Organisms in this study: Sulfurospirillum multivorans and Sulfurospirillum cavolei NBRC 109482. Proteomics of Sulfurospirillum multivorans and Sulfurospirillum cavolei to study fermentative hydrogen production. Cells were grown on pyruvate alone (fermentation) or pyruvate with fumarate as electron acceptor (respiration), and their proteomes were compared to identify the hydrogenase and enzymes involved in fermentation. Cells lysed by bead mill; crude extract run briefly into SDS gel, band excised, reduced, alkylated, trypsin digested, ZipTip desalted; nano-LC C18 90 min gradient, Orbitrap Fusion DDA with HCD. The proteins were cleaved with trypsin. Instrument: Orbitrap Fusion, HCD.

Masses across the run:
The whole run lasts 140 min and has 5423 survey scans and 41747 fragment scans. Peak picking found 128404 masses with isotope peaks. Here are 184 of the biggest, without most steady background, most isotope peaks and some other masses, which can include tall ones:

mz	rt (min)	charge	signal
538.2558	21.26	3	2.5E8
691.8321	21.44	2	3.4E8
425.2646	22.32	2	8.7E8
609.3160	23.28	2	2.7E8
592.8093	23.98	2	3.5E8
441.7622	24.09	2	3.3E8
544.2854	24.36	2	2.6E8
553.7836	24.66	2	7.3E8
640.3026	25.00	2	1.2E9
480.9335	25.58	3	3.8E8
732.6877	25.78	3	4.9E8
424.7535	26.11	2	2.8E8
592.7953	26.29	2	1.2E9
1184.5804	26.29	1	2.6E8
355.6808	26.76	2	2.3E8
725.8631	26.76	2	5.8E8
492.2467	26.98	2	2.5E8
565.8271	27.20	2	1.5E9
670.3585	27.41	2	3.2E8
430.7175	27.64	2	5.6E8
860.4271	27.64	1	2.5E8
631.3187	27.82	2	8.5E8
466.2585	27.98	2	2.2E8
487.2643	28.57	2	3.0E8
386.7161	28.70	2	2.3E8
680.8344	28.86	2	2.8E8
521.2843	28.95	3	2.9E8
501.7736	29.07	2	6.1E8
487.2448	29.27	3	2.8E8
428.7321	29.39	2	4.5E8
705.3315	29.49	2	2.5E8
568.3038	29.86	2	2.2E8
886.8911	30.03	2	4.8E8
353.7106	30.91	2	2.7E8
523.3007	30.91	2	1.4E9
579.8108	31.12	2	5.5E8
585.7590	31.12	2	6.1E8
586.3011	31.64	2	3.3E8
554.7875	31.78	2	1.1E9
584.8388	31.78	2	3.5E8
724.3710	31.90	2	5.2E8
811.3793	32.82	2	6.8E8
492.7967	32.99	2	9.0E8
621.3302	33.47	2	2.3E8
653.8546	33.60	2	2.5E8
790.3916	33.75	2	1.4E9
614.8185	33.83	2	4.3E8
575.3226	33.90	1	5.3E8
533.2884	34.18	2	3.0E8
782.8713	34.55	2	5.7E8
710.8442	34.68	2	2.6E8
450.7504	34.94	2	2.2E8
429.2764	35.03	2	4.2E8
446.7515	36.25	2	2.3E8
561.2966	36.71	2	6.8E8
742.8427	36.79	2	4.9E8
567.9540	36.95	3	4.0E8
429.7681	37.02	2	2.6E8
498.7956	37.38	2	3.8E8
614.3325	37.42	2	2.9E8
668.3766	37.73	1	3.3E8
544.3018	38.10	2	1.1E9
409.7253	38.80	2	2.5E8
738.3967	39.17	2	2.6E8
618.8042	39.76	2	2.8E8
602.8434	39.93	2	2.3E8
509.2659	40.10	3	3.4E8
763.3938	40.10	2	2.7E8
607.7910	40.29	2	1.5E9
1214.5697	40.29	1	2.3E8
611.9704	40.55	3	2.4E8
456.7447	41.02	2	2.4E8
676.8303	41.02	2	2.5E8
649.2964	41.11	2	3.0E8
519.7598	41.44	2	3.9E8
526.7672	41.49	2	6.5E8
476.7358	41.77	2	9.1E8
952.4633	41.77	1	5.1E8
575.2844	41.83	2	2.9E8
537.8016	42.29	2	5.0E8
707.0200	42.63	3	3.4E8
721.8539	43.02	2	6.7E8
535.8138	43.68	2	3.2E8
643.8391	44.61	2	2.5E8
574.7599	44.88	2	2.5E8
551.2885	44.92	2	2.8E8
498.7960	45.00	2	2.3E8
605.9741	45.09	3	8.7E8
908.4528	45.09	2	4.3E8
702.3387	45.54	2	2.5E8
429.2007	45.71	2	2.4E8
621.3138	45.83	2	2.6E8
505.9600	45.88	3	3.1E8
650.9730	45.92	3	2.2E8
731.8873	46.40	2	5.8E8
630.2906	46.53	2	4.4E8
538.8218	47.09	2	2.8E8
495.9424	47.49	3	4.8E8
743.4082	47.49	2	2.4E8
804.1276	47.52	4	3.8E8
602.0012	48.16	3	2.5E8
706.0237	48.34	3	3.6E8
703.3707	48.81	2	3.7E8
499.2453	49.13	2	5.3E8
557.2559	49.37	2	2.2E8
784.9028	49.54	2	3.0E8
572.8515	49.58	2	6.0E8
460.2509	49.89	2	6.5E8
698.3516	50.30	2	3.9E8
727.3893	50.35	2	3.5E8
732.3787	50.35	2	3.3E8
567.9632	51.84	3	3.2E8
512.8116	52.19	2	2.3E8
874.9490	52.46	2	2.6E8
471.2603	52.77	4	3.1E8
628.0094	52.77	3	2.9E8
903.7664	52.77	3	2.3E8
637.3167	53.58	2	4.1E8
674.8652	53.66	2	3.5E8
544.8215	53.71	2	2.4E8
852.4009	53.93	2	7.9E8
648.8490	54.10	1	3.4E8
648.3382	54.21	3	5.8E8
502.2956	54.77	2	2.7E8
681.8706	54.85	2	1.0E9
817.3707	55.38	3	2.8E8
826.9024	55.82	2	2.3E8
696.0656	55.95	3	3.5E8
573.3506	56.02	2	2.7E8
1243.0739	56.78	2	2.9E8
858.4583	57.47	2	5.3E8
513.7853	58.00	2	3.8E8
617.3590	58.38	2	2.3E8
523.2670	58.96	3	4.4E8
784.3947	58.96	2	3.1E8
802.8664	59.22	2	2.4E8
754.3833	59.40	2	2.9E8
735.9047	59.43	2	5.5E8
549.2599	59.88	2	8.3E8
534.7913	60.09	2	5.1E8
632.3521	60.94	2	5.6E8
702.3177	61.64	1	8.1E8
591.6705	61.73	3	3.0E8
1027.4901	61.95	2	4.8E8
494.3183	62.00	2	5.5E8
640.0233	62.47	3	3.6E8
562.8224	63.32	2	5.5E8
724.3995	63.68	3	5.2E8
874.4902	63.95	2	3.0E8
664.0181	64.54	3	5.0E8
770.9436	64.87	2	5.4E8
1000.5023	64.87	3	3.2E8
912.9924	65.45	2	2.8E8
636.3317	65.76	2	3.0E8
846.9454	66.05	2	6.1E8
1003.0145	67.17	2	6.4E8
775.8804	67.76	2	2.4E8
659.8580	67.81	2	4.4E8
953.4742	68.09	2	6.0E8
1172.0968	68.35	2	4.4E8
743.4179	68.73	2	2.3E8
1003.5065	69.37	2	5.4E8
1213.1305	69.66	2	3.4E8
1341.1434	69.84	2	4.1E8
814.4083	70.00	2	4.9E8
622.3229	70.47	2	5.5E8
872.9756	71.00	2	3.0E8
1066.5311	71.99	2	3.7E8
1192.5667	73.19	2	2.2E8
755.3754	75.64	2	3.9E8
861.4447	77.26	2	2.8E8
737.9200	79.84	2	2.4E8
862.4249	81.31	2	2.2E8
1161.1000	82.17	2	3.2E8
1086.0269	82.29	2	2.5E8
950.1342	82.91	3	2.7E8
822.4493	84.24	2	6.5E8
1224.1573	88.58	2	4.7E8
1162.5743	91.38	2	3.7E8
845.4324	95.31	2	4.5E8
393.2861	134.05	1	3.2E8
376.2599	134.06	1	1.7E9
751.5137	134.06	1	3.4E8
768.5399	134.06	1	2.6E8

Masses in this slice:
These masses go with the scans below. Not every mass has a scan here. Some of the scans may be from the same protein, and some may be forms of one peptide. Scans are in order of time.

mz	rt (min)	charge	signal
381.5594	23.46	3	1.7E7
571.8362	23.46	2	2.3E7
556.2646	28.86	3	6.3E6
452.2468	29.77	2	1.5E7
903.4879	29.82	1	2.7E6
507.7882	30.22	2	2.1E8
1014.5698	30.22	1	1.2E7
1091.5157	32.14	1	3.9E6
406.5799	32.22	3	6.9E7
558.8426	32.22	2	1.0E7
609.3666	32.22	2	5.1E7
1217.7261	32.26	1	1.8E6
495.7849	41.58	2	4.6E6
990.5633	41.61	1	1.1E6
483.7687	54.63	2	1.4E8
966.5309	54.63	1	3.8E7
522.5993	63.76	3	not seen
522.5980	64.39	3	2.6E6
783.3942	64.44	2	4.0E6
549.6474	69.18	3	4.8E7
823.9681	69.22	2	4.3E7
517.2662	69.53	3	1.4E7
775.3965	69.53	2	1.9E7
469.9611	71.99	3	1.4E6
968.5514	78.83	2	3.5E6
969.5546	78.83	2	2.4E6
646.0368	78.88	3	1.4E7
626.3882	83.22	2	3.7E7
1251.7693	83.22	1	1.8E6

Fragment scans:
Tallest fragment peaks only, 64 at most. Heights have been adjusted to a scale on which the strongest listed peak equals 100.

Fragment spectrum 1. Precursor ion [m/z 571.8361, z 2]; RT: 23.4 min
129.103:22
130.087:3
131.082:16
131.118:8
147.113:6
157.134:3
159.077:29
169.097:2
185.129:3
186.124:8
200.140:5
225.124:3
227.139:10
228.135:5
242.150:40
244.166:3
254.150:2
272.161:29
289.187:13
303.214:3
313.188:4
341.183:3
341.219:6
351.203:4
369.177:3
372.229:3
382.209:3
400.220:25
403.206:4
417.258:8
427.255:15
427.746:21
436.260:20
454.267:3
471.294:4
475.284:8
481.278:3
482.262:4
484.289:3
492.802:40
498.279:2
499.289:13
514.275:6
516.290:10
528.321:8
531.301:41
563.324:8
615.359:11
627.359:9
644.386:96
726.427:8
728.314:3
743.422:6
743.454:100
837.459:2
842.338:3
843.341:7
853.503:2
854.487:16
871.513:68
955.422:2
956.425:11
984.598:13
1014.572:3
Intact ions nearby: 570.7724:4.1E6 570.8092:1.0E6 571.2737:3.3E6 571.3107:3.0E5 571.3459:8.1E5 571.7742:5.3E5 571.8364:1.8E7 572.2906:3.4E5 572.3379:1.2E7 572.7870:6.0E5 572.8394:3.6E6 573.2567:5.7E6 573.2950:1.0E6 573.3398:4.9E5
Labelled peaks:
147.113,y1+ +K
303.214,y2+ +R
417.258,y3+ +N
531.301,y4+ +N
644.386,y5+ +I
743.454,y6+ +V
372.229,y6++
871.513,y7+ +Q
436.260,y7++
984.598,y8+ +L
492.802,y8++
528.321,y9++ +A
159.077,b2+ +SA
272.161,b3+ +L
400.220,b4+ +Q
499.289,b5+ +V
129.103,y1-H2O+
130.087,y1-NH3+
514.275,y4-NH3+
627.359,y5-NH3+
854.487,y7-NH3+
427.746,y7-NH3++
484.289,y8-NH3++
254.150,b3-H2O+
382.209,b4-H2O+
481.278,b5-H2O+
482.262,b5-NH3+
131.082,a2+
244.166,a3+
471.294,a5+
563.324,precursor-NH3++
157.134,int AL-CO
185.129,int AL
200.140,int QV-CO
228.135,int QV
242.150,int LQ
313.188,int ALQ
341.219,int LQV
498.279,int INNR
Putative IDs:
* SALQVINNRK (99%)

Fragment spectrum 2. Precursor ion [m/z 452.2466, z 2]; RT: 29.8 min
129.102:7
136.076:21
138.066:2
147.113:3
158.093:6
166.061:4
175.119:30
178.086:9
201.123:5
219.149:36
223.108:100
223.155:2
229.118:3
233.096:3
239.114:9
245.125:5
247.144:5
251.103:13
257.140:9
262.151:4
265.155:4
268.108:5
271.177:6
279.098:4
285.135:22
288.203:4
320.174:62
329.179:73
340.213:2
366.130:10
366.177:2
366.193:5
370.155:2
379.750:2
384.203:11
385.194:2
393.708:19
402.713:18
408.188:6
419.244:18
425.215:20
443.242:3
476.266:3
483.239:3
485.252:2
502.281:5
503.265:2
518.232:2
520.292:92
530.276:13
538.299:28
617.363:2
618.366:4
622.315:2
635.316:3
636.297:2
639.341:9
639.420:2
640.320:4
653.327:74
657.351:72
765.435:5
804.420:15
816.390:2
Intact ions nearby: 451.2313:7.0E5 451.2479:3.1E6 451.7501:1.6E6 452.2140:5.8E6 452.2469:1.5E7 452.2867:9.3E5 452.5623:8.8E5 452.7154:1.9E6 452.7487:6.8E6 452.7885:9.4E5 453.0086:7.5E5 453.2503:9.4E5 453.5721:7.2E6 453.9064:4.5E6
Labelled peaks:
175.119,y1+ +R
288.203,y2+ +L
419.244,y3+ +M
520.292,y4+ +T
657.351,y5+ +H
329.179,y5++
804.420,y6+ +F
402.713,y6++
247.144,b2+ +VF
384.203,b3+ +H
485.252,b4+ +T
158.093,y1-NH3+
271.177,y2-NH3+
502.281,y4-H2O+
503.265,y4-NH3+
639.341,y5-H2O+
640.320,y5-NH3+
320.174,y5-H2O++
393.708,y6-H2O++
366.193,b3-H2O+
219.149,a2+
443.242,precursor-H2O++
233.096,int TM
239.114,int HT
257.140,int FH-CO
285.135,int FH
370.155,int HTM
483.239,int HTML
Putative IDs:
* VFHTMLR (99%)
Further peaks fit a co-eluting peptide: SYDIYSR/2 at m/z 452.21, with b2+ 251.103, y2+ 262.151, b3+ 366.130, y3+ 425.215, y4+ 538.299, y5+ 653.327, y6+ 816.390

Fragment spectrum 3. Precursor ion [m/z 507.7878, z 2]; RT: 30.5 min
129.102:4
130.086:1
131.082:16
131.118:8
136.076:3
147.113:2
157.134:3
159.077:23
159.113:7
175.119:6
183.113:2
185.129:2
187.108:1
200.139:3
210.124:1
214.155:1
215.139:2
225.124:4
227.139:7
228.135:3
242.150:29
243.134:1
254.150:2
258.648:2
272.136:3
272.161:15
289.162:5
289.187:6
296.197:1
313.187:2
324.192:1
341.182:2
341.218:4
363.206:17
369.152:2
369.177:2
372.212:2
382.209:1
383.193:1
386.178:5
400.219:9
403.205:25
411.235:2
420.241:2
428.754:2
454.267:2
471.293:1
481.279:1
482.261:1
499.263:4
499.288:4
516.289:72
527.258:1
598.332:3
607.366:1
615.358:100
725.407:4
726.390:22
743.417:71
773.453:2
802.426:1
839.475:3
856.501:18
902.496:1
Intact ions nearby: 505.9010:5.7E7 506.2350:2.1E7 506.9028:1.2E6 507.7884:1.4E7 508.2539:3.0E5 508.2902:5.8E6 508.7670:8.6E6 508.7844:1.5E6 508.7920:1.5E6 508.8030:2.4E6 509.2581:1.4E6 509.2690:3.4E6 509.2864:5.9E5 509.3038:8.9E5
Against scan 1, this peptide measures about 128.10 Da lighter. Recurring here: scan 1's b2+, b3+, b4+ and b5+. Moved by the same mass: scan 1's y2+ to 175.119 (y1+ here), y3+ to 289.162 (y2+ here), y4+ to 403.205 (y3+ here), y5+ to 516.289 (y4+ here), y6+ to 615.358 (y5+ here).
Labelled peaks:
175.119,y1+ +R
289.162,y2+ +N
403.205,y3+ +N
516.289,y4+ +I
258.648,y4++
615.358,y5+ +V
743.417,y6+ +Q
372.212,y6++
856.501,y7+ +L
428.754,y7++
159.077,b2+ +SA
272.161,b3+ +L
400.219,b4+ +Q
499.288,b5+ +V
272.136,y2-NH3+
386.178,y3-NH3+
499.263,y4-NH3+
598.332,y5-NH3+
726.390,y6-NH3+
839.475,y7-NH3+
420.241,y7-NH3++
254.150,b3-H2O+
382.209,b4-H2O+
383.193,b4-NH3+
481.279,b5-H2O+
482.261,b5-NH3+
131.082,a2+
471.293,a5+
157.134,int AL-CO
185.129,int AL
200.139,int QV-CO
214.155,int LQ-CO
228.135,int QV
242.150,int LQ
313.187,int ALQ
341.218,int LQV
Putative IDs:
* SALQVINNR (99%)

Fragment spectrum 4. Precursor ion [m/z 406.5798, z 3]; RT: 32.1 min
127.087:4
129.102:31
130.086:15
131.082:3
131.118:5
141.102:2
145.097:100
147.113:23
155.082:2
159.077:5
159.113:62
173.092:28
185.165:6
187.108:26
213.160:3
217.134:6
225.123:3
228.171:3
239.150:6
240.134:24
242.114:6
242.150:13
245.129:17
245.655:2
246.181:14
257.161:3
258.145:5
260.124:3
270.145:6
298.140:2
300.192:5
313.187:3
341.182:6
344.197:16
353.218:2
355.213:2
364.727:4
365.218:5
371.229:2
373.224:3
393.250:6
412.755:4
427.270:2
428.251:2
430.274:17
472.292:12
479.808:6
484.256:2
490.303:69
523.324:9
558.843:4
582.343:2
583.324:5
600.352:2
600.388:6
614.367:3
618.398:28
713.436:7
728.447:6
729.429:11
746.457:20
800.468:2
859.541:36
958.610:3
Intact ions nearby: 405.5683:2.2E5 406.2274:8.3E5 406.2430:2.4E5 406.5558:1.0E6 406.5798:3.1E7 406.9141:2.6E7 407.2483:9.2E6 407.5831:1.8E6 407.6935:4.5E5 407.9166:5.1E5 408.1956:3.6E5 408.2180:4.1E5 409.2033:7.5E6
Labelled peaks:
147.113,y1+ +K
246.181,y2+ +V
393.250,y3+ +F
490.303,y4+ +P
245.655,y4++
618.398,y5+ +K
746.457,y6+ +Q
859.541,y7+ +L
430.274,y7++
958.610,y8+ +V
479.808,y8++
523.324,y9++ +S
558.843,y10++ +A
173.092,b2+ +TA
260.124,b3+ +S
129.102,y1-H2O+
130.086,y1-NH3+
228.171,y2-H2O+
472.292,y4-H2O+
729.429,y6-NH3+
365.218,y6-NH3++
155.082,b2-H2O+
242.114,b3-H2O+
341.182,b4-H2O+
145.097,a2+
131.082,int AS-CO
159.077,int AS
159.113,int SV-CO
185.165,int VL-CO
187.108,int SV
213.160,int VL
217.134,int PF-CO
240.134,int ASV-H2O
242.150,int LQ
245.129,int PF
257.161,int QK
258.145,int ASV
300.192,int SVL
344.197,int PFV
371.229,int ASVL
373.224,int KPF
428.251,int SVLQ
Putative IDs:
* TASVLQKPFVK (99%)

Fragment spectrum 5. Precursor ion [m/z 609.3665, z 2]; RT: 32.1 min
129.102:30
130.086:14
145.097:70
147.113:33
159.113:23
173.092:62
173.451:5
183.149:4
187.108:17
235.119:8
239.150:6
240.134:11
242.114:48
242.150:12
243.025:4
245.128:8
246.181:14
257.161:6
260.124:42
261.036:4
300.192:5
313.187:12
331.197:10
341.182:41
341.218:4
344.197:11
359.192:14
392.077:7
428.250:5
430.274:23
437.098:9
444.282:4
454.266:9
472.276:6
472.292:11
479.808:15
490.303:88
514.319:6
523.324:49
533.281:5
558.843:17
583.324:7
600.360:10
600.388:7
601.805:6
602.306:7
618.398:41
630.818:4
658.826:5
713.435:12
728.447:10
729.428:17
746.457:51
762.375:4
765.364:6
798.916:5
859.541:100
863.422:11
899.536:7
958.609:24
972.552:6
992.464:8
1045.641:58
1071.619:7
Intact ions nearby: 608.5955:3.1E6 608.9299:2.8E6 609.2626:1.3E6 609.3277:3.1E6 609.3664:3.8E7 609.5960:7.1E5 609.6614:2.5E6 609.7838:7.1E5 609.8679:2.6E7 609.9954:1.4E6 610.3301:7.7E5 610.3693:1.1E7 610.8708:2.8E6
Same neutral mass as scan 4, in a different charge state and at about the same time. Recurring here: scan 4's y5+, y6+, y7+, y7++, y8+, y8++, y9++ and y10++.
Labelled peaks:
147.113,y1+ +K
246.181,y2+ +V
490.303,y4+ +PF
618.398,y5+ +K
746.457,y6+ +Q
859.541,y7+ +L
430.274,y7++
958.609,y8+ +V
479.808,y8++
1045.641,y9+ +S
523.324,y9++
558.843,y10++ +A
173.092,b2+ +TA
260.124,b3+ +S
359.192,b4+ +V
472.276,b5+ +L
972.552,b9+
1071.619,b10+ +V
129.102,y1-H2O+
130.086,y1-NH3+
472.292,y4-H2O+
729.428,y6-NH3+
514.319,y9-H2O++
242.114,b3-H2O+
341.182,b4-H2O+
454.266,b5-H2O+
145.097,a2+
331.197,a4+
444.282,a5+
600.360,precursor-H2O++
159.113,int SV-CO
187.108,int SV
242.150,int LQ
245.128,int PF
257.161,int QK
300.192,int SVL
341.218,int VLQ
344.197,int PFV
428.250,int SVLQ
Putative IDs:
* TASVLQKPFVK (99%)

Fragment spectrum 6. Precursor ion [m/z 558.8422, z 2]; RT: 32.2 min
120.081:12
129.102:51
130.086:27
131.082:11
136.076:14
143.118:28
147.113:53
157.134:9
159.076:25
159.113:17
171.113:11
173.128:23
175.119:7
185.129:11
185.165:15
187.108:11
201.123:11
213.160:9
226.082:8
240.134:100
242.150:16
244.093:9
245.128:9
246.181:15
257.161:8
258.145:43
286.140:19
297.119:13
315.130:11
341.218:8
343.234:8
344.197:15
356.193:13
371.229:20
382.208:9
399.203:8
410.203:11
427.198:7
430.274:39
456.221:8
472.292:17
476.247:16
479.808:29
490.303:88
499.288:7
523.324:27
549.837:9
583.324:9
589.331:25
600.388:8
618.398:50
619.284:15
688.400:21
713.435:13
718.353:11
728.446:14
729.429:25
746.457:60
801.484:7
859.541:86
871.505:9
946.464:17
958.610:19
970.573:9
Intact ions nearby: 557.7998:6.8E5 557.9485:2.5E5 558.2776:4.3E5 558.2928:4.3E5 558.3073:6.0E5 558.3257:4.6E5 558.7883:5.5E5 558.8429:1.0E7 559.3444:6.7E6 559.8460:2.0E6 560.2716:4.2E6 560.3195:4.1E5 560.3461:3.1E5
Against scan 4, this peptide measures about 101.05 Da lighter. The two peak together, so the shorter may have broken off the longer in the ion source. The peaks in common include scan 4's y4+, y5+, y6+, y7+, y7++, y8+, y8++ and y9++. Moved by the same mass: scan 4's b3+ to 159.076 (b2+ here).
Labelled peaks:
147.113,y1+ +K
246.181,y2+ +V
490.303,y4+ +PF
618.398,y5+ +K
746.457,y6+ +Q
859.541,y7+ +L
430.274,y7++
958.610,y8+ +V
479.808,y8++
523.324,y9++ +S
159.076,b2+ +AS
258.145,b3+ +V
371.229,b4+ +L
499.288,b5+ +Q
871.505,b8+ +KPF
970.573,b9+ +V
129.102,y1-H2O+
130.086,y1-NH3+
472.292,y4-H2O+
729.429,y6-NH3+
240.134,b3-H2O+
131.082,a2+
343.234,a4+
549.837,precursor-H2O++
159.113,int SV-CO
185.165,int VL-CO
187.108,int SV
213.160,int VL
242.150,int LQ
245.128,int PF
257.161,int QK
341.218,int VLQ
344.197,int PFV
120.081,imm. F
Putative IDs:
* ASVLQKPFVK (99%)

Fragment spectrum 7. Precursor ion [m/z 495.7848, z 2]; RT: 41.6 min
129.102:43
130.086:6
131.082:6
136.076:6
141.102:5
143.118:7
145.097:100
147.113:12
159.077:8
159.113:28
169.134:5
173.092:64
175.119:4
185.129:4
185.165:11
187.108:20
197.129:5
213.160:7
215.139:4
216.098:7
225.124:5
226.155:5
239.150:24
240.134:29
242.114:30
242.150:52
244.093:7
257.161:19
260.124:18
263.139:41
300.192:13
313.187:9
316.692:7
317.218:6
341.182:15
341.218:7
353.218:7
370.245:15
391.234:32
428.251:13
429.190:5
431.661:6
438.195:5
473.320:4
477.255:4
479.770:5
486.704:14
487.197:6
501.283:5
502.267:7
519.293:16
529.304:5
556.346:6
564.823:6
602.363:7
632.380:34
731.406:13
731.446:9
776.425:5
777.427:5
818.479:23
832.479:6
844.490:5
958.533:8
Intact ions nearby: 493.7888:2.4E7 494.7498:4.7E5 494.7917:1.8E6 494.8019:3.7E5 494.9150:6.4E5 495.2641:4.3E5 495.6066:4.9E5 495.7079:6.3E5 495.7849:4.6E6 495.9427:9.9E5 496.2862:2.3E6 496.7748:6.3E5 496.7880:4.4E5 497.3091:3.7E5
Compared with scan 4, this peptide measures about 227.16 Da lighter. Recurring here: that scan's b2+ and b3+. Shifted by that mass, divided by the ion's charge: that scan's y4+ to 263.139 (y2+ here), y5+ to 391.234 (y3+ here), y6+ to 519.293 (y4+ here), y7+ to 632.380 (y5+ here), y7++ to 316.692 (y5++ here).
Labelled peaks:
263.139,y2+ +PF
391.234,y3+ +K
519.293,y4+ +Q
632.380,y5+ +L
316.692,y5++
731.446,y6+ +V
818.479,y7+ +S
173.092,b2+ +TA
260.124,b3+ +S
501.283,y4-H2O+
502.267,y4-NH3+
242.114,b3-H2O+
341.182,b4-H2O+
145.097,a2+
131.082,int AS-CO
159.077,int AS
159.113,int SV-CO
185.165,int VL-CO
187.108,int SV
213.160,int VL
226.155,int KP
242.150,int LQ
257.161,int QK
300.192,int SVL
341.218,int VLQ
370.245,int LQK
428.251,int SVLQ
Putative IDs:
* TASVLQKPF (99%)

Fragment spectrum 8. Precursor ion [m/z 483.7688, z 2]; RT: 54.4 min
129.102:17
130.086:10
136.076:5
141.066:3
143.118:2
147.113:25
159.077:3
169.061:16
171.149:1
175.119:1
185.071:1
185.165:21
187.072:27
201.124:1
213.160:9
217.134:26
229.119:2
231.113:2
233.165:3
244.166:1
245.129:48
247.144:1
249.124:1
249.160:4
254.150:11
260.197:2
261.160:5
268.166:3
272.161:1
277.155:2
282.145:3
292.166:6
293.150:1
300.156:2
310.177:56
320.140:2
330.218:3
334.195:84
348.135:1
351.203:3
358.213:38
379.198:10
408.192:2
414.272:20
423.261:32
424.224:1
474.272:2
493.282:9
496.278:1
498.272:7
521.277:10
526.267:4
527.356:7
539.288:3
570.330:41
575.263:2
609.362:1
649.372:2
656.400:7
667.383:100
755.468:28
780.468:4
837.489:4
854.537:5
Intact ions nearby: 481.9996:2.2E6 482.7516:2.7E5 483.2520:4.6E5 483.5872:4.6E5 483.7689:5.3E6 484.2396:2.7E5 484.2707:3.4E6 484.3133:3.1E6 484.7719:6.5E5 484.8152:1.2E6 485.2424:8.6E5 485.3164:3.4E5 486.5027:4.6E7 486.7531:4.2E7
Labelled peaks:
147.113,y1+ +K
310.177,y2+ +Y
423.261,y3+ +I
570.330,y4+ +F
667.383,y5+ +P
334.195,y5++
780.468,y6+ +L
837.489,y7+ +G
187.072,b2+ +EG
300.156,b3+ +L
129.102,y1-H2O+
130.086,y1-NH3+
292.166,y2-H2O+
293.150,y2-NH3+
277.155,y4-NH3++
169.061,b2-H2O+
282.145,b3-H2O+
379.198,b4-H2O+
526.267,b5-H2O+
159.077,a2+
272.161,a3+
217.134,int PF-CO
233.165,int FI-CO
245.129,int PF
261.160,int FI
268.166,int GLP
358.213,int LPF
424.224,int FIY
521.277,int PFIY
136.076,imm. Y
Putative IDs:
* EGLPFIYK (99%)

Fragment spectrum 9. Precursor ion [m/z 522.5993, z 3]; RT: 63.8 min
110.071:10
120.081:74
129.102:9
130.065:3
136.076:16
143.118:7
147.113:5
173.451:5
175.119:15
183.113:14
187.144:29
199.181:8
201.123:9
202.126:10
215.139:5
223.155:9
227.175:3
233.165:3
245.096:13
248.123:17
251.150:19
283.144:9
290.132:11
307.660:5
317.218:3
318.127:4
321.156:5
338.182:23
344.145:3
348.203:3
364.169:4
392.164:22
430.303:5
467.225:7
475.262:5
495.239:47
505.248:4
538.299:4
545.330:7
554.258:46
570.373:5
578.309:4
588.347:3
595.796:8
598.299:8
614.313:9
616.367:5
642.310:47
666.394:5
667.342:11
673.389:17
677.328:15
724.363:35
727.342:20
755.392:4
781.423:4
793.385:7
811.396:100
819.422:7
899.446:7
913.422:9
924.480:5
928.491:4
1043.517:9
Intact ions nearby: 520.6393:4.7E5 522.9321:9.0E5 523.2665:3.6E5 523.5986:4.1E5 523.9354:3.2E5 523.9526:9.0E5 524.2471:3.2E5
Labelled peaks:
175.119,y1+ +R
338.182,y2+ +Y
467.225,y3+ +E
554.258,y4+ +S
667.342,y5+ +L
724.363,y6+ +G
811.396,y7+ +S
924.480,y8+ +L
251.150,b2+ +HL
348.203,b3+ +P
495.239,b4+ +M(ox)
248.123,b4++
642.310,b5+ +F
755.392,b6+ +L
899.446,b8+ +SG
321.156,y2-NH3+
793.385,y7-H2O+
578.309,b5-CH4SO+
223.155,a2+
614.313,a5+
183.113,int LS-H2O
201.123,int LS
245.096,int PM(ox)
392.164,int PM(ox)F
505.248,int LPM(ox)F
110.071,imm. H
120.081,imm. F
136.076,imm. Y
Putative IDs:
* HLPM(ox)FLSGLSEYR (99%)

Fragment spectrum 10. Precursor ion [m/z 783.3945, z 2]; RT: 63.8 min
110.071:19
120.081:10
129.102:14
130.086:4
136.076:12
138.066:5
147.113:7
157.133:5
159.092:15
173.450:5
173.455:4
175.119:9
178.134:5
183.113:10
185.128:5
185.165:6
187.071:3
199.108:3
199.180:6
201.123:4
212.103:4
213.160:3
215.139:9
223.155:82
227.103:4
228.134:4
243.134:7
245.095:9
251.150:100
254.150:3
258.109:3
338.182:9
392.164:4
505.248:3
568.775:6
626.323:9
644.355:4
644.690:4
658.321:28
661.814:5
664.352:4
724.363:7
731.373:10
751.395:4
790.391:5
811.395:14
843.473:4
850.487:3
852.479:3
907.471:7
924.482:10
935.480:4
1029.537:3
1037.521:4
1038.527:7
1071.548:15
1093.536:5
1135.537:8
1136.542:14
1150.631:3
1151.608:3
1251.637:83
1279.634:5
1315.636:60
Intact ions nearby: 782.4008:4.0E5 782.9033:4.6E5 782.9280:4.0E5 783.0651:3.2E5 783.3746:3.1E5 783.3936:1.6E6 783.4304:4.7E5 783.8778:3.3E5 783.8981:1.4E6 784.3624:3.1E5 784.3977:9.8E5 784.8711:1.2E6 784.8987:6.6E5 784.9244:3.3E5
The same neutral mass as scan 9, at another charge and at about the same time. The peaks in common include scan 9's b2+, y1+, y2+, y6+, y7+ and y8+.
Labelled peaks:
175.119,y1+ +R
338.182,y2+ +Y
724.363,y6+
811.395,y7+ +S
924.482,y8+ +L
1071.548,y9+ +F
1315.636,y11+ +PM(ox)
658.321,y11++
251.150,b2+ +HL
1251.637,y11-CH4SO+
626.323,y11-CH4SO++
223.155,a2+
751.395,precursor-CH4SO++
183.113,int LS-H2O
201.123,int LS
245.095,int PM(ox)
392.164,int PM(ox)F
505.248,int LPM(ox)F
110.071,imm. H
120.081,imm. F
136.076,imm. Y
Putative IDs:
* HLPM(ox)FLSGLSEYR (99%)

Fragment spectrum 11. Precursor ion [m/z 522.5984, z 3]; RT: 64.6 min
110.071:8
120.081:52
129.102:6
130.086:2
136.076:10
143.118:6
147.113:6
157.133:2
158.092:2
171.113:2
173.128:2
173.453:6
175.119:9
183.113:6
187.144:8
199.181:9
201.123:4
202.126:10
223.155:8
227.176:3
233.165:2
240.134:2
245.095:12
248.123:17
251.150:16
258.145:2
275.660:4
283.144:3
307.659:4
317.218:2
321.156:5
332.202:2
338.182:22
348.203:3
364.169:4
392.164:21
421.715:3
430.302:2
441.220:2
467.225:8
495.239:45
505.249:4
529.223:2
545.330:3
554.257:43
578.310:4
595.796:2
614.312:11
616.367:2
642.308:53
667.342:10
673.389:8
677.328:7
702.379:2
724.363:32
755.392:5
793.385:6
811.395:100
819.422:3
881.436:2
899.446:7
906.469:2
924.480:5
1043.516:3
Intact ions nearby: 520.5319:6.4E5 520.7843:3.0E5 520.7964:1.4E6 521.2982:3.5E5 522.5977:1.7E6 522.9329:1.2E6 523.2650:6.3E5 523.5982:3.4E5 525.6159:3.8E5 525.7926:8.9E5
The same neutral mass as scan 10, in a different charge state. Shared peaks include that scan's b2+, y1+, y2+, y6+, y7+ and y8+.
Labelled peaks:
175.119,y1+ +R
338.182,y2+ +Y
467.225,y3+ +E
554.257,y4+ +S
667.342,y5+ +L
724.363,y6+ +G
811.395,y7+ +S
924.480,y8+ +L
251.150,b2+ +HL
348.203,b3+ +P
495.239,b4+ +M(ox)
248.123,b4++
642.308,b5+ +F
755.392,b6+ +L
421.715,b7++ +S
899.446,b8+ +G
158.092,y1-NH3+
321.156,y2-NH3+
793.385,y7-H2O+
906.469,y8-H2O+
578.310,b5-CH4SO+
881.436,b8-H2O+
441.220,b8-H2O++
223.155,a2+
614.312,a5+
143.118,int GL-CO
171.113,int GL
173.128,int LS-CO
183.113,int LS-H2O
201.123,int LS
240.134,int LSG-H2O
245.095,int PM(ox)
258.145,int LSG
392.164,int PM(ox)F
505.249,int LPM(ox)F
110.071,imm. H
120.081,imm. F
136.076,imm. Y
Putative IDs:
* HLPM(ox)FLSGLSEYR (99%)

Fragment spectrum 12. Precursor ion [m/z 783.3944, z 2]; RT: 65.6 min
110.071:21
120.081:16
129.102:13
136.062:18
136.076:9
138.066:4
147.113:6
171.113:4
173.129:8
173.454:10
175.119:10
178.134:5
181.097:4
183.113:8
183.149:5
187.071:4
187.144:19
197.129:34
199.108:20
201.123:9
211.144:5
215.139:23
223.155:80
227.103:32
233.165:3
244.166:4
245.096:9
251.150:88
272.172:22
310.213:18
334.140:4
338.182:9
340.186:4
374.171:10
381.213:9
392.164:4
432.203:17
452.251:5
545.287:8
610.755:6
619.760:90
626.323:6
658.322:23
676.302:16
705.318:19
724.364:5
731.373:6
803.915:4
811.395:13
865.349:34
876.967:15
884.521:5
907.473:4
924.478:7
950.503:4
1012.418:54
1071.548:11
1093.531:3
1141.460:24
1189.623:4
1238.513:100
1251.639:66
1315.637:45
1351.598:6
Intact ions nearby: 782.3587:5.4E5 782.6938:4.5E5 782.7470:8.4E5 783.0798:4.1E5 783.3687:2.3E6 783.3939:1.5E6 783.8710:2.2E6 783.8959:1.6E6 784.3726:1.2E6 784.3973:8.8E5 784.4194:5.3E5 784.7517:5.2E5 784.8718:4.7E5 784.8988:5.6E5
The same precursor as scan 10, but 2 min later. Recurring here: that scan's y1+, y2+, y6+, y7+, y8+, y9+, y11+ and y11++.
Labelled peaks:
175.119,y1+ +R
338.182,y2+ +Y
724.364,y6+
811.395,y7+ +S
924.478,y8+ +L
1071.548,y9+ +F
1315.637,y11+ +PM(ox)
658.322,y11++
251.150,b2+ +HL
1251.639,y11-CH4SO+
626.323,y11-CH4SO++
223.155,a2+
392.164,int PM(ox)F
110.071,imm. H
120.081,imm. F
136.076,imm. Y
Putative IDs:
* HLPM(ox)FLSGLSEYR (99%)
Further peaks fit a co-eluting peptide: LTLPEFC(cam)C(cam)LC(cam)PR/2 at m/z 783.37, with b2+ 215.139, y2+ 272.172, y3+ 432.203, y4+ 545.287, y5+ 705.318, y6+ 865.349, y7+ 1012.418, y8+ 1141.460, y9+ 1238.513, y10+ 1351.598

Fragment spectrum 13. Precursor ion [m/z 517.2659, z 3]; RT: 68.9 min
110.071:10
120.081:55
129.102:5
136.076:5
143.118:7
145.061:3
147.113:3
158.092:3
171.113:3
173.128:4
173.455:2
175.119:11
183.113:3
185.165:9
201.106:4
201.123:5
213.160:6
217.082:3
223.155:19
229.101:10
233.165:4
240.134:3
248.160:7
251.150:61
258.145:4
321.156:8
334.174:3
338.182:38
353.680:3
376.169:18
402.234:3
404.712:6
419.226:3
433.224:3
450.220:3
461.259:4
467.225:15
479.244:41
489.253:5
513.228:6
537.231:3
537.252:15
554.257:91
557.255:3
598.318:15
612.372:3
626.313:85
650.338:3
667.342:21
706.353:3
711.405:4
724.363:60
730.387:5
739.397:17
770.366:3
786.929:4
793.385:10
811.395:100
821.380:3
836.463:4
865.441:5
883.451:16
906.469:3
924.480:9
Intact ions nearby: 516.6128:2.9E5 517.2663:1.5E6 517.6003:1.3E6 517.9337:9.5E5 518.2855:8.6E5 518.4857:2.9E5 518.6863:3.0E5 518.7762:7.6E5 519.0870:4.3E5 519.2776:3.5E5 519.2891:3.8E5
Compared with scan 11, this peptide measures about 16.00 Da lighter. Shared peaks include that scan's y1+, y2+, y3+, y4+, y5+, y6+, y7+ and y8+. Moved by the same mass: that scan's b4+ to 479.244, b5+ to 626.313, b6+ to 739.397, b8+ to 883.451.
Labelled peaks:
175.119,y1+ +R
338.182,y2+ +Y
467.225,y3+ +E
554.257,y4+ +S
667.342,y5+ +L
334.174,y5++
724.363,y6+ +G
811.395,y7+ +S
924.480,y8+ +L
251.150,b2+ +HL
479.244,b4+ +PM
626.313,b5+ +F
739.397,b6+ +L
883.451,b8+ +SG
158.092,y1-NH3+
321.156,y2-NH3+
537.231,y4-NH3+
706.353,y6-H2O+
353.680,y6-H2O++
793.385,y7-H2O+
906.469,y8-H2O+
404.712,b7-H2O++
865.441,b8-H2O+
433.224,b8-H2O++
223.155,a2+
598.318,a5+
711.405,a6+
143.118,int GL-CO
145.061,int SG
171.113,int GL
173.128,int LS-CO
183.113,int LS-H2O
201.106,int PM-CO
201.123,int LS
217.082,int SE
229.101,int PM
240.134,int LSG-H2O
258.145,int LSG
376.169,int PMF
489.253,int LPMF
110.071,imm. H
120.081,imm. F
136.076,imm. Y
Putative IDs:
* HLPMFLSGLSEYR (99%)

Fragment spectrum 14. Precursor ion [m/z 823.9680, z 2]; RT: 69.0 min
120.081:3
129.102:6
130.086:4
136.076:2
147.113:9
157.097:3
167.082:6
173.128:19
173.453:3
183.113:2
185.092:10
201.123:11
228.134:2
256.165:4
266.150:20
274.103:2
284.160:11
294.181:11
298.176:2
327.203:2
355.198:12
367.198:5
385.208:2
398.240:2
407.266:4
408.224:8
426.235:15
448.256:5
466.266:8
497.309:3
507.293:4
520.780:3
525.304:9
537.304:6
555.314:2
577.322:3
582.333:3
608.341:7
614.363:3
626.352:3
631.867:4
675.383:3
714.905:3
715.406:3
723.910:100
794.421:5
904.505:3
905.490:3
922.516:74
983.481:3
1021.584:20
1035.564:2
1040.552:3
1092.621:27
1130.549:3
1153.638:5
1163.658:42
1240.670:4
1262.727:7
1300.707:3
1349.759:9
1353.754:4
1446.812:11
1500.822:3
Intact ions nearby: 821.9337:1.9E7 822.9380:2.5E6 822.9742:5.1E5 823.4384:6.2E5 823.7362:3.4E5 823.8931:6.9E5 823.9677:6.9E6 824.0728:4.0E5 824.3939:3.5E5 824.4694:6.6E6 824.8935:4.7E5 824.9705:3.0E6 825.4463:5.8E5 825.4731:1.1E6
Labelled peaks:
147.113,y1+ +K
294.181,y2+ +F
407.266,y3+ +I
922.516,y7+
1021.584,y8+ +V
1092.621,y9+ +A
1163.658,y10+ +A
582.333,y10++
1262.727,y11+ +V
631.867,y11++
1349.759,y12+ +S
675.383,y12++
1446.812,y13+ +P
723.910,y13++
201.123,b2+ +SL
298.176,b3+ +P
385.208,b4+ +S
555.314,b6+ +VA
626.352,b7+ +A
1240.670,b12+
1353.754,b13+ +I
1500.822,b14+ +F
129.102,y1-H2O+
130.086,y1-NH3+
904.505,y7-H2O+
905.490,y7-NH3+
714.905,y13-H2O++
183.113,b2-H2O+
367.198,b4-H2O+
466.266,b5-H2O+
537.304,b6-H2O+
608.341,b7-H2O+
173.128,a2+
157.097,int PS-CO
167.082,int PS-H2O
185.092,int PS
266.150,int PSV-H2O
284.160,int PSV
355.198,int PSVA
426.235,int PSVAA
525.304,int PSVAAV
120.081,imm. F
715.406,y13-H2O++ M+1
Putative IDs:
* SLPSVAAVPFRDIFK (99%)

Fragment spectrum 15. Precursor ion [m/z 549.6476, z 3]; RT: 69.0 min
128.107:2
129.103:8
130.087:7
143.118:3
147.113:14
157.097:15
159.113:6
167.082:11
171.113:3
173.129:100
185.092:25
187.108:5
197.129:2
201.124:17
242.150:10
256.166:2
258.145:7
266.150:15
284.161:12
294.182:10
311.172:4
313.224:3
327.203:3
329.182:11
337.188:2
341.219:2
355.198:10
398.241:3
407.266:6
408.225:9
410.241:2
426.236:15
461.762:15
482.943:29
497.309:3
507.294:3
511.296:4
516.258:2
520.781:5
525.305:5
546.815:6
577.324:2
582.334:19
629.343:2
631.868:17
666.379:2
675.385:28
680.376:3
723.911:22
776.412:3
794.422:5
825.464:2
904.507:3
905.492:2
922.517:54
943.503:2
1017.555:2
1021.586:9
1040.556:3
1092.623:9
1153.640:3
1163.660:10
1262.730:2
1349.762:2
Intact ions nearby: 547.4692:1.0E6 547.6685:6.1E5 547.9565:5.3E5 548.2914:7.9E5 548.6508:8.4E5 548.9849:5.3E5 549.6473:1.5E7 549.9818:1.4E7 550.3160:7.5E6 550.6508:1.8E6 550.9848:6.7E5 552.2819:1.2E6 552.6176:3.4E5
Same neutral mass as scan 14, in a different charge state and at about the same time. Shared peaks include scan 14's y9+, y10+, y10++, y11+, y11++, y12+, y12++ and y13++.
Labelled peaks:
147.113,y1+ +K
294.182,y2+ +F
407.266,y3+ +I
825.464,y6+ +FRD
922.517,y7+ +P
461.762,y7++
1021.586,y8+ +V
511.296,y8++
1092.623,y9+ +A
546.815,y9++
1163.660,y10+ +A
582.334,y10++
1262.730,y11+ +V
631.868,y11++
1349.762,y12+ +S
675.385,y12++
723.911,y13++ +P
482.943,y13+++
201.124,b2+ +SL
129.103,y1-H2O+
130.087,y1-NH3+
904.507,y7-H2O+
905.492,y7-NH3+
666.379,y12-H2O++
173.129,a2+
143.118,int VA-CO
157.097,int PS-CO
159.113,int SV-CO
167.082,int PS-H2O
171.113,int VA
185.092,int PS
187.108,int SV
197.129,int VP
242.150,int VAA
258.145,int SVA
266.150,int PSV-H2O
284.161,int PSV
329.182,int SVAA
341.219,int VAAV
355.198,int PSVA
426.236,int PSVAA
516.258,int PFRD
525.305,int PSVAAV
629.343,int PFRDI
776.412,int PFRDIF
Putative IDs:
* SLPSVAAVPFRDIFK (99%)

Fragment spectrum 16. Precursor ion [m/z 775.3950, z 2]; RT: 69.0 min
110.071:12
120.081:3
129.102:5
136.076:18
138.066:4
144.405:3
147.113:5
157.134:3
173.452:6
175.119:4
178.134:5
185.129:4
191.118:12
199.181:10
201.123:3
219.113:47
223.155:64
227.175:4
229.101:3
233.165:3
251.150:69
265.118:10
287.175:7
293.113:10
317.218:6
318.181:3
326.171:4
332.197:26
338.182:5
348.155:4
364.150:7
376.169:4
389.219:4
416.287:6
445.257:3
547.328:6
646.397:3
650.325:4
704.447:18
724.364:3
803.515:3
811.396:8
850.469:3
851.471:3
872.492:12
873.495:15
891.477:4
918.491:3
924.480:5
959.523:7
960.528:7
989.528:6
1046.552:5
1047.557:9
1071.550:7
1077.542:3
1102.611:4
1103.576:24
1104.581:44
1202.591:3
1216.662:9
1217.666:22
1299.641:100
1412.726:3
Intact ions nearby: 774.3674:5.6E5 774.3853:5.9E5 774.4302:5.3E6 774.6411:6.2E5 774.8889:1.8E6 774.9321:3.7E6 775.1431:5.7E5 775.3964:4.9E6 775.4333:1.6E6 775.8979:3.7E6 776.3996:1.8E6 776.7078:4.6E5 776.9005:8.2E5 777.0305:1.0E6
Same neutral mass as scan 13, at another charge and at about the same time. Shared peaks include scan 13's b2+, y1+, y2+, y6+, y7+ and y8+.
Labelled peaks:
175.119,y1+ +R
338.182,y2+ +Y
724.364,y6+
811.396,y7+ +S
924.480,y8+ +L
1071.550,y9+ +F
1202.591,y10+ +M
1299.641,y11+ +P
650.325,y11++
1412.726,y12+ +L
251.150,b2+ +HL
223.155,a2+
201.123,int LS
229.101,int PM
265.118,int EY-CO
293.113,int EY
376.169,int PMF
110.071,imm. H
120.081,imm. F
136.076,imm. Y
Putative IDs:
* HLPMFLSGLSEYR (99%)
Further peaks fit a co-eluting peptide: FAIIGSSPEVMVGLK/2 at m/z 774.43, with y1+ 147.113, b2+ 219.113, y3+ 317.218, b3+ 332.197, y4+ 416.287, y5+ 547.328, y6+ 646.397, y8+ 872.492, y9+ 959.523, y10+ 1046.552, y11+ 1103.576, y12+ 1216.662

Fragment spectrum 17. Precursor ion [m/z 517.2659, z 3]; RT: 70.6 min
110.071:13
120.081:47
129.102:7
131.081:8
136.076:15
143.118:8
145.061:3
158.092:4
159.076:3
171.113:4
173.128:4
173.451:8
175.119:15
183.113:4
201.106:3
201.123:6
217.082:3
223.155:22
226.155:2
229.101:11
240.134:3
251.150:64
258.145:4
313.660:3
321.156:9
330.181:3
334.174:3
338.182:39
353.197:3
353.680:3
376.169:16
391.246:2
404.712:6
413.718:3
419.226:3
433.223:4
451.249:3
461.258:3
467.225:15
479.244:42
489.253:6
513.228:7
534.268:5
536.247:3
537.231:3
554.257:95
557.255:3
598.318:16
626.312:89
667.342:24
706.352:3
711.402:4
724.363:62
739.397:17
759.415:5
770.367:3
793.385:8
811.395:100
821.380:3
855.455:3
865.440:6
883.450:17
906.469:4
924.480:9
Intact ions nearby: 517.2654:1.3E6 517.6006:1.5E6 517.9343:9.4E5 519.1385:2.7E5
The same precursor as scan 13, but 2 min later. The peaks in common include that scan's y2+, y3+, y4+, y5+, y5++, y6+, y7+ and y8+.
Labelled peaks:
175.119,y1+ +R
338.182,y2+ +Y
467.225,y3+ +E
554.257,y4+ +S
667.342,y5+ +L
334.174,y5++
724.363,y6+ +G
811.395,y7+ +S
924.480,y8+ +L
251.150,b2+ +HL
479.244,b4+ +PM
626.312,b5+ +F
313.660,b5++
739.397,b6+ +L
413.718,b7++ +S
883.450,b8+ +G
158.092,y1-NH3+
321.156,y2-NH3+
536.247,y4-H2O+
537.231,y4-NH3+
706.352,y6-H2O+
353.680,y6-H2O++
793.385,y7-H2O+
906.469,y8-H2O+
404.712,b7-H2O++
865.440,b8-H2O+
433.223,b8-H2O++
223.155,a2+
451.249,a4+
598.318,a5+
711.402,a6+
855.455,a8+
143.118,int GL-CO
145.061,int SG
171.113,int GL
173.128,int LS-CO
183.113,int LS-H2O
201.106,int PM-CO
201.123,int LS
217.082,int SE
229.101,int PM
240.134,int LSG-H2O
258.145,int LSG
376.169,int PMF
489.253,int LPMF
110.071,imm. H
120.081,imm. F
136.076,imm. Y
Putative IDs:
* HLPMFLSGLSEYR (99%)

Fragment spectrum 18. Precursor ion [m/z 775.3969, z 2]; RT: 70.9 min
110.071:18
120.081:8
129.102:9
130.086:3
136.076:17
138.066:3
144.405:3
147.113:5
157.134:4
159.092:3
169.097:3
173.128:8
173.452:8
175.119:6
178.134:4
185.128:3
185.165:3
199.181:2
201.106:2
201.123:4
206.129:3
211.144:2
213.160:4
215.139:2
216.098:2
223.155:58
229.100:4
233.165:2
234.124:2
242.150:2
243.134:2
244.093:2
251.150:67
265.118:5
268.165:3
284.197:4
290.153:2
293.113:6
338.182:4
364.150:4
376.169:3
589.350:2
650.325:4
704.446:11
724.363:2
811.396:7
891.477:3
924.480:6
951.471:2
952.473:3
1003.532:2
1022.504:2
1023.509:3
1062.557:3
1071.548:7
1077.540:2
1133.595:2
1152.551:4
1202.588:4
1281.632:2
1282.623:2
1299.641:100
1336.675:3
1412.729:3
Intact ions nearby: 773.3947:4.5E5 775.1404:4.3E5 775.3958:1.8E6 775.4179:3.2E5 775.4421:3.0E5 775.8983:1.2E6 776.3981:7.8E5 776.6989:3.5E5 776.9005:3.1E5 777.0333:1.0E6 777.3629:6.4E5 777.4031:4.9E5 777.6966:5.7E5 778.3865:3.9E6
The same neutral mass as scan 13, in a different charge state, but 2 min later. Shared peaks include that scan's b2+, y1+, y2+, y6+, y7+ and y8+.
Labelled peaks:
175.119,y1+ +R
338.182,y2+ +Y
724.363,y6+
811.396,y7+ +S
924.480,y8+ +L
1071.548,y9+ +F
1202.588,y10+ +M
1299.641,y11+ +P
650.325,y11++
1412.729,y12+ +L
251.150,b2+ +HL
1281.632,y11-H2O+
1282.623,y11-NH3+
223.155,a2+
173.128,int LS-CO
201.106,int PM-CO
201.123,int LS
211.144,int LP
229.100,int PM
265.118,int EY-CO
293.113,int EY
376.169,int PMF
110.071,imm. H
120.081,imm. F
136.076,imm. Y
Putative IDs:
* HLPMFLSGLSEYR (99%)

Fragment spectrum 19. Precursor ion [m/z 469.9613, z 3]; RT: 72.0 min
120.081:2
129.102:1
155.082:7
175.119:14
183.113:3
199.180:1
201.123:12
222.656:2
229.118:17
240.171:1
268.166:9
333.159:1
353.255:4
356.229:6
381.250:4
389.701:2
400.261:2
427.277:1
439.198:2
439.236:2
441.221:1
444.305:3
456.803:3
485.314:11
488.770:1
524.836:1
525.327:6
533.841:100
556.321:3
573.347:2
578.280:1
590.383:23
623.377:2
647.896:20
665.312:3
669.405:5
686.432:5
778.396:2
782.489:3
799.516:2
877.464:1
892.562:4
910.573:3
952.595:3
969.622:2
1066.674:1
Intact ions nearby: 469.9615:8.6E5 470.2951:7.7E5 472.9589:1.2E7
Labelled peaks:
175.119,y1+ +R
444.305,y3+ +IR
222.656,y3++
573.347,y4+ +E
686.432,y5+ +L
799.516,y6+ +I
400.261,y6++
456.803,y7++ +L
969.622,y8+ +G
485.314,y8++
1066.674,y9+ +P
533.841,y9++
356.229,y9+++
590.383,y10++ +I
647.896,y11++ +D
229.118,b2+ +ID
427.277,y3-NH3+
556.321,y4-NH3+
669.405,y5-NH3+
782.489,y6-NH3+
952.595,y8-NH3+
524.836,y9-H2O++
525.327,y9-NH3++
201.123,a2+
155.082,int PG
268.166,int IPG
381.250,int IPGL
623.377,int PGLILE
Putative IDs:
* IDIPGLILEIRR (99%)

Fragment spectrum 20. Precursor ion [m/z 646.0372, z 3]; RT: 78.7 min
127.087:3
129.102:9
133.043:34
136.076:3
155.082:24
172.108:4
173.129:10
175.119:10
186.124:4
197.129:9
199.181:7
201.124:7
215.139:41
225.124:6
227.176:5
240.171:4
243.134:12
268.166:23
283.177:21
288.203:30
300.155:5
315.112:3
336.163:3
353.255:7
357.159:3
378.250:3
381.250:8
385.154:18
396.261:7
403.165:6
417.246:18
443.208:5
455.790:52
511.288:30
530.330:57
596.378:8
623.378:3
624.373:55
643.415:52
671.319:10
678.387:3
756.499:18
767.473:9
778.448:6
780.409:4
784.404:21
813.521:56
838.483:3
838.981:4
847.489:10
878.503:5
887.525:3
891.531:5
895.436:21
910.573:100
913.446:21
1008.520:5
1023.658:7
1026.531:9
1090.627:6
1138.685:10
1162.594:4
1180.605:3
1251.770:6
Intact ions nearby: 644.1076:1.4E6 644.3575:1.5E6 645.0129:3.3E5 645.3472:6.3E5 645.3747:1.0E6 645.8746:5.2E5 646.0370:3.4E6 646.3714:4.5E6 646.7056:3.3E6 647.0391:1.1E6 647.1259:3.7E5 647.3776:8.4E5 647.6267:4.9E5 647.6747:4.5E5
Labelled peaks:
175.119,y1+ +R
288.203,y2+ +I
417.246,y3+ +E
530.330,y4+ +L
643.415,y5+ +I
756.499,y6+ +L
813.521,y7+ +G
910.573,y8+ +P
455.790,y8++
1023.658,y9+ +I
1138.685,y10+ +D
1251.770,y11+ +I
767.473,y14++ +PGK
847.489,y15++ +C(cam)
243.134,b2+ +EI
403.165,b3+ +C(cam)
913.446,b8+
1026.531,b9+ +I
1180.605,b11+ +PG
838.483,y15-H2O++
838.981,y15-NH3++
225.124,b2-H2O+
385.154,b3-H2O+
780.409,b7-H2O+
895.436,b8-H2O+
1008.520,b9-H2O+
1162.594,b11-H2O+
215.139,a2+
127.087,int PG-CO
155.082,int PG
186.124,int GK
199.181,int LI-CO
227.176,int LI
268.166,int IPG
283.177,int PGK
315.112,int C(cam)PG
381.250,int IPGL
396.261,int PGKI
443.208,int C(cam)PGK
511.288,int PGKID
623.378,int PGLILE
624.373,int PGKIDI
133.043,imm. C(cam)
Putative IDs:
* EIC(cam)PGKIDIPGLILEIR (99%)

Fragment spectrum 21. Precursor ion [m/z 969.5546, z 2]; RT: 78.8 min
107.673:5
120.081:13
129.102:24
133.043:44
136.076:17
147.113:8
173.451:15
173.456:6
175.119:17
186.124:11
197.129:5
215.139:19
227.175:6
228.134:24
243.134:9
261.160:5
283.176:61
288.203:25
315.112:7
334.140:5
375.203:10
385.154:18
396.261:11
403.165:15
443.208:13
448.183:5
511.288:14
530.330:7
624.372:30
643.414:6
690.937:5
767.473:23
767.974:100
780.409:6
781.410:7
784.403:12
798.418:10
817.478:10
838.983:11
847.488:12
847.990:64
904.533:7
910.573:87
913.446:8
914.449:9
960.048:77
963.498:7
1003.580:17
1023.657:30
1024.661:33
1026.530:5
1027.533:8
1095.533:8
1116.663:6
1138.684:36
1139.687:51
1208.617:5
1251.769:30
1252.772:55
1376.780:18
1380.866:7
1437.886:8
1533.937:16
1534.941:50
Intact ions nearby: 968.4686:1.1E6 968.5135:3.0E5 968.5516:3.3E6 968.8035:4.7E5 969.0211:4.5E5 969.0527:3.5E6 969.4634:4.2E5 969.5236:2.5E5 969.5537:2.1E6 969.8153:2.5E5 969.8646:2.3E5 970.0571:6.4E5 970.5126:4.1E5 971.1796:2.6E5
Labelled peaks:
175.119,y1+ +R
288.203,y2+ +I
530.330,y4+ +LE
643.414,y5+ +I
910.573,y8+ +PGL
1023.657,y9+ +I
1138.684,y10+ +D
1251.769,y11+ +I
1533.937,y14+ +PGK
767.473,y14++
847.488,y15++ +C(cam)
243.134,b2+ +EI
403.165,b3+ +C(cam)
798.418,b7+
913.446,b8+ +D
1026.530,b9+ +I
385.154,b3-H2O+
780.409,b7-H2O+
215.139,a2+
283.176,int PGK
315.112,int C(cam)PG
396.261,int PGKI
443.208,int C(cam)PGK
511.288,int PGKID
624.372,int PGKIDI
133.043,imm. C(cam)
767.974,y14++ M+1
781.410,b7-H2O+ M+1
847.990,y15++ M+1
914.449,b8+ M+1
1024.661,y9+ M+1
1027.533,b9+ M+1
1139.687,y10+ M+1
1252.772,y11+ M+1
1534.941,y14+ M+1
Putative IDs:
* EIC(cam)PGKIDIPGLILEIR isolated at M+2 (99%)

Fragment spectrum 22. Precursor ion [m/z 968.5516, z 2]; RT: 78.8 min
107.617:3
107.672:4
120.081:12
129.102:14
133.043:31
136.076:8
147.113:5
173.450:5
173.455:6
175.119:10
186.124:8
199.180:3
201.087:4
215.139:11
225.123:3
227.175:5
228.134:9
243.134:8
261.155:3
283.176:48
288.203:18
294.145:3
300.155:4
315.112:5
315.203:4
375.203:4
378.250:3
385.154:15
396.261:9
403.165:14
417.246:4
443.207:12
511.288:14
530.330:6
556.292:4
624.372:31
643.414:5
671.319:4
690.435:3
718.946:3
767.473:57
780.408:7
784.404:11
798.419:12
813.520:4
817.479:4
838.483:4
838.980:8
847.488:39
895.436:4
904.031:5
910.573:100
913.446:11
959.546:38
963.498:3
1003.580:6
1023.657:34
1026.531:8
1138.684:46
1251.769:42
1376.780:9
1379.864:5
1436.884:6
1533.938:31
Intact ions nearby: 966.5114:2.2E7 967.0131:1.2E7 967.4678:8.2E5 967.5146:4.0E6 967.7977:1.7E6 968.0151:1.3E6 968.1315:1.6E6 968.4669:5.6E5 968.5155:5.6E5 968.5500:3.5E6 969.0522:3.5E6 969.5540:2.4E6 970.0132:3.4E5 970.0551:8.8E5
Same neutral mass as scan 20, in a different charge state and at about the same time. Shared peaks include scan 20's y5+, y7+, y8+, y9+, y10+, y11+, y14++ and y15++.
Labelled peaks:
175.119,y1+ +R
288.203,y2+ +I
417.246,y3+ +E
530.330,y4+ +L
643.414,y5+ +I
813.520,y7+ +GL
910.573,y8+ +P
1023.657,y9+ +I
1138.684,y10+ +D
1251.769,y11+ +I
1379.864,y12+ +K
690.435,y12++
1436.884,y13+ +G
718.946,y13++
1533.938,y14+ +P
767.473,y14++
847.488,y15++ +C(cam)
904.031,y16++ +I
243.134,b2+ +EI
403.165,b3+ +C(cam)
798.419,b7+
913.446,b8+ +D
1026.531,b9+ +I
838.483,y15-H2O++
838.980,y15-NH3++
225.123,b2-H2O+
385.154,b3-H2O+
780.408,b7-H2O+
895.436,b8-H2O+
215.139,a2+
959.546,precursor-H2O++
186.124,int GK
199.180,int LI-CO
227.175,int LI
283.176,int PGK
315.112,int C(cam)PG
396.261,int PGKI
443.207,int C(cam)PGK
511.288,int PGKID
624.372,int PGKIDI
133.043,imm. C(cam)
Putative IDs:
* EIC(cam)PGKIDIPGLILEIR (99%)

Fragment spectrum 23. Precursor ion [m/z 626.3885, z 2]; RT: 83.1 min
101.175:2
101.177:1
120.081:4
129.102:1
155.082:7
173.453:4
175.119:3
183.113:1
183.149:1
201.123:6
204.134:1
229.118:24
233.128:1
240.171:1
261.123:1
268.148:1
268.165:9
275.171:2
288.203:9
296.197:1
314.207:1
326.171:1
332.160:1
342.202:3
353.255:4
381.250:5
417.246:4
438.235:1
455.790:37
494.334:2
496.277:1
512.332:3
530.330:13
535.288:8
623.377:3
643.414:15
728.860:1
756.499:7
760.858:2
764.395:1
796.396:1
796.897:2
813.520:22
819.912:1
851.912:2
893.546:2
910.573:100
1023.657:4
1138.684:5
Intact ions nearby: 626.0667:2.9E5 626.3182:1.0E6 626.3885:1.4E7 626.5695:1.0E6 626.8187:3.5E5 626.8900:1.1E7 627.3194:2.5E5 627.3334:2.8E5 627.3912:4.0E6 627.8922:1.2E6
Compared with scan 19, the neutral mass is about 156.10 Da lighter. The peaks in common include that scan's b2+ and y1+. Shifted by that mass: scan 19's y3+ to 288.203 (y2+ here), y4+ to 417.246 (y3+ here), y5+ to 530.330 (y4+ here), y6+ to 643.414 (y5+ here), y8+ to 813.520 (y7+ here).
Labelled peaks:
175.119,y1+ +R
288.203,y2+ +I
417.246,y3+ +E
530.330,y4+ +L
643.414,y5+ +I
756.499,y6+ +L
813.520,y7+ +G
910.573,y8+ +P
455.790,y8++
1023.657,y9+ +I
512.332,y9++
1138.684,y10+ +D
229.118,b2+ +ID
342.202,b3+ +I
496.277,b5+ +PG
893.546,y8-NH3+
201.123,a2+
314.207,a3+
155.082,int PG
268.165,int IPG
326.171,int DIP
381.250,int IPGL
494.334,int PGLIL
623.377,int PGLILE
Putative IDs:
* IDIPGLILEIR (99%)

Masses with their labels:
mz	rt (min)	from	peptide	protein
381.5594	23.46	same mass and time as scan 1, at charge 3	SALQVINNRK	Oxidoreductase, YkgE/YkgF-like (A0AA86ALB8)
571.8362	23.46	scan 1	SALQVINNRK	Oxidoreductase, YkgE/YkgF-like (A0AA86ALB8)
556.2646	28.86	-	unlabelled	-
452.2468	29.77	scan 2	VFHTMLR	Oxidoreductase, YkgE/YkgF-like (A0AA86ALB8)
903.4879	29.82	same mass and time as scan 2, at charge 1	VFHTMLR	Oxidoreductase, YkgE/YkgF-like (A0AA86ALB8)
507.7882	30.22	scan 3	SALQVINNR	Oxidoreductase, YkgE/YkgF-like (A0AA86ALB8)
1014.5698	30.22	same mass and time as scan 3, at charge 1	SALQVINNR	Oxidoreductase, YkgE/YkgF-like (A0AA86ALB8)
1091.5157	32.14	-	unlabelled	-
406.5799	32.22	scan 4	TASVLQKPFVK	Oxidoreductase, YkgE/YkgF-like (A0AA86ALB8)
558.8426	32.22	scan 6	ASVLQKPFVK	Oxidoreductase, YkgE/YkgF-like (A0AA86ALB8)
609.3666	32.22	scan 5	TASVLQKPFVK	Oxidoreductase, YkgE/YkgF-like (A0AA86ALB8)
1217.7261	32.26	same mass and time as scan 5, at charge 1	TASVLQKPFVK	Oxidoreductase, YkgE/YkgF-like (A0AA86ALB8)
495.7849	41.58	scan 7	TASVLQKPF	Oxidoreductase, YkgE/YkgF-like (A0AA86ALB8)
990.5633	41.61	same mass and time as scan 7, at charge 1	TASVLQKPF	Oxidoreductase, YkgE/YkgF-like (A0AA86ALB8)
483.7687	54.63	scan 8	EGLPFIYK	Oxidoreductase, YkgE/YkgF-like (A0AA86ALB8)
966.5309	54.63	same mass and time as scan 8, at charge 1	EGLPFIYK	Oxidoreductase, YkgE/YkgF-like (A0AA86ALB8)
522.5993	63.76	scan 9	HLPM(ox)FLSGLSEYR	Oxidoreductase, YkgE/YkgF-like (A0AA86ALB8)
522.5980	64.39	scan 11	HLPM(ox)FLSGLSEYR	Oxidoreductase, YkgE/YkgF-like (A0AA86ALB8)
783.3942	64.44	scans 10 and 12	HLPM(ox)FLSGLSEYR	Oxidoreductase, YkgE/YkgF-like (A0AA86ALB8)
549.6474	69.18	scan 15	SLPSVAAVPFRDIFK	Oxidoreductase, YkgE/YkgF-like (A0AA86ALB8)
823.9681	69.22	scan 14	SLPSVAAVPFRDIFK	Oxidoreductase, YkgE/YkgF-like (A0AA86ALB8)
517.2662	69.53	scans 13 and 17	HLPMFLSGLSEYR	Oxidoreductase, YkgE/YkgF-like (A0AA86ALB8)
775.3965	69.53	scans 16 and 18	HLPMFLSGLSEYR	Oxidoreductase, YkgE/YkgF-like (A0AA86ALB8)
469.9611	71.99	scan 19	IDIPGLILEIRR	Oxidoreductase, YkgE/YkgF-like (A0AA86ALB8)
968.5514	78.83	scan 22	EIC(cam)PGKIDIPGLILEIR	Oxidoreductase, YkgE/YkgF-like (A0AA86ALB8)
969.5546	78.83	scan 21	EIC(cam)PGKIDIPGLILEIR isolated at M+2	Oxidoreductase, YkgE/YkgF-like (A0AA86ALB8)
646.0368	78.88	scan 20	EIC(cam)PGKIDIPGLILEIR	Oxidoreductase, YkgE/YkgF-like (A0AA86ALB8)
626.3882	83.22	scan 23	IDIPGLILEIR	Oxidoreductase, YkgE/YkgF-like (A0AA86ALB8)
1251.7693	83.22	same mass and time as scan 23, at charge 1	IDIPGLILEIR	Oxidoreductase, YkgE/YkgF-like (A0AA86ALB8)

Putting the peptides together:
- Scans 1, 2, 3, 4, 5, 6, 7, 8, 9, 10, 11, 12, 13, 14, 15, 16, 17, 18, 19, 20, 21, 22 and 23: 12 peptides of Oxidoreductase, YkgE/YkgF-like (SMUL_1318, A0AA86ALB8). These scans cover residues 362-379, 385-420 and 426-453 of its 708 residues.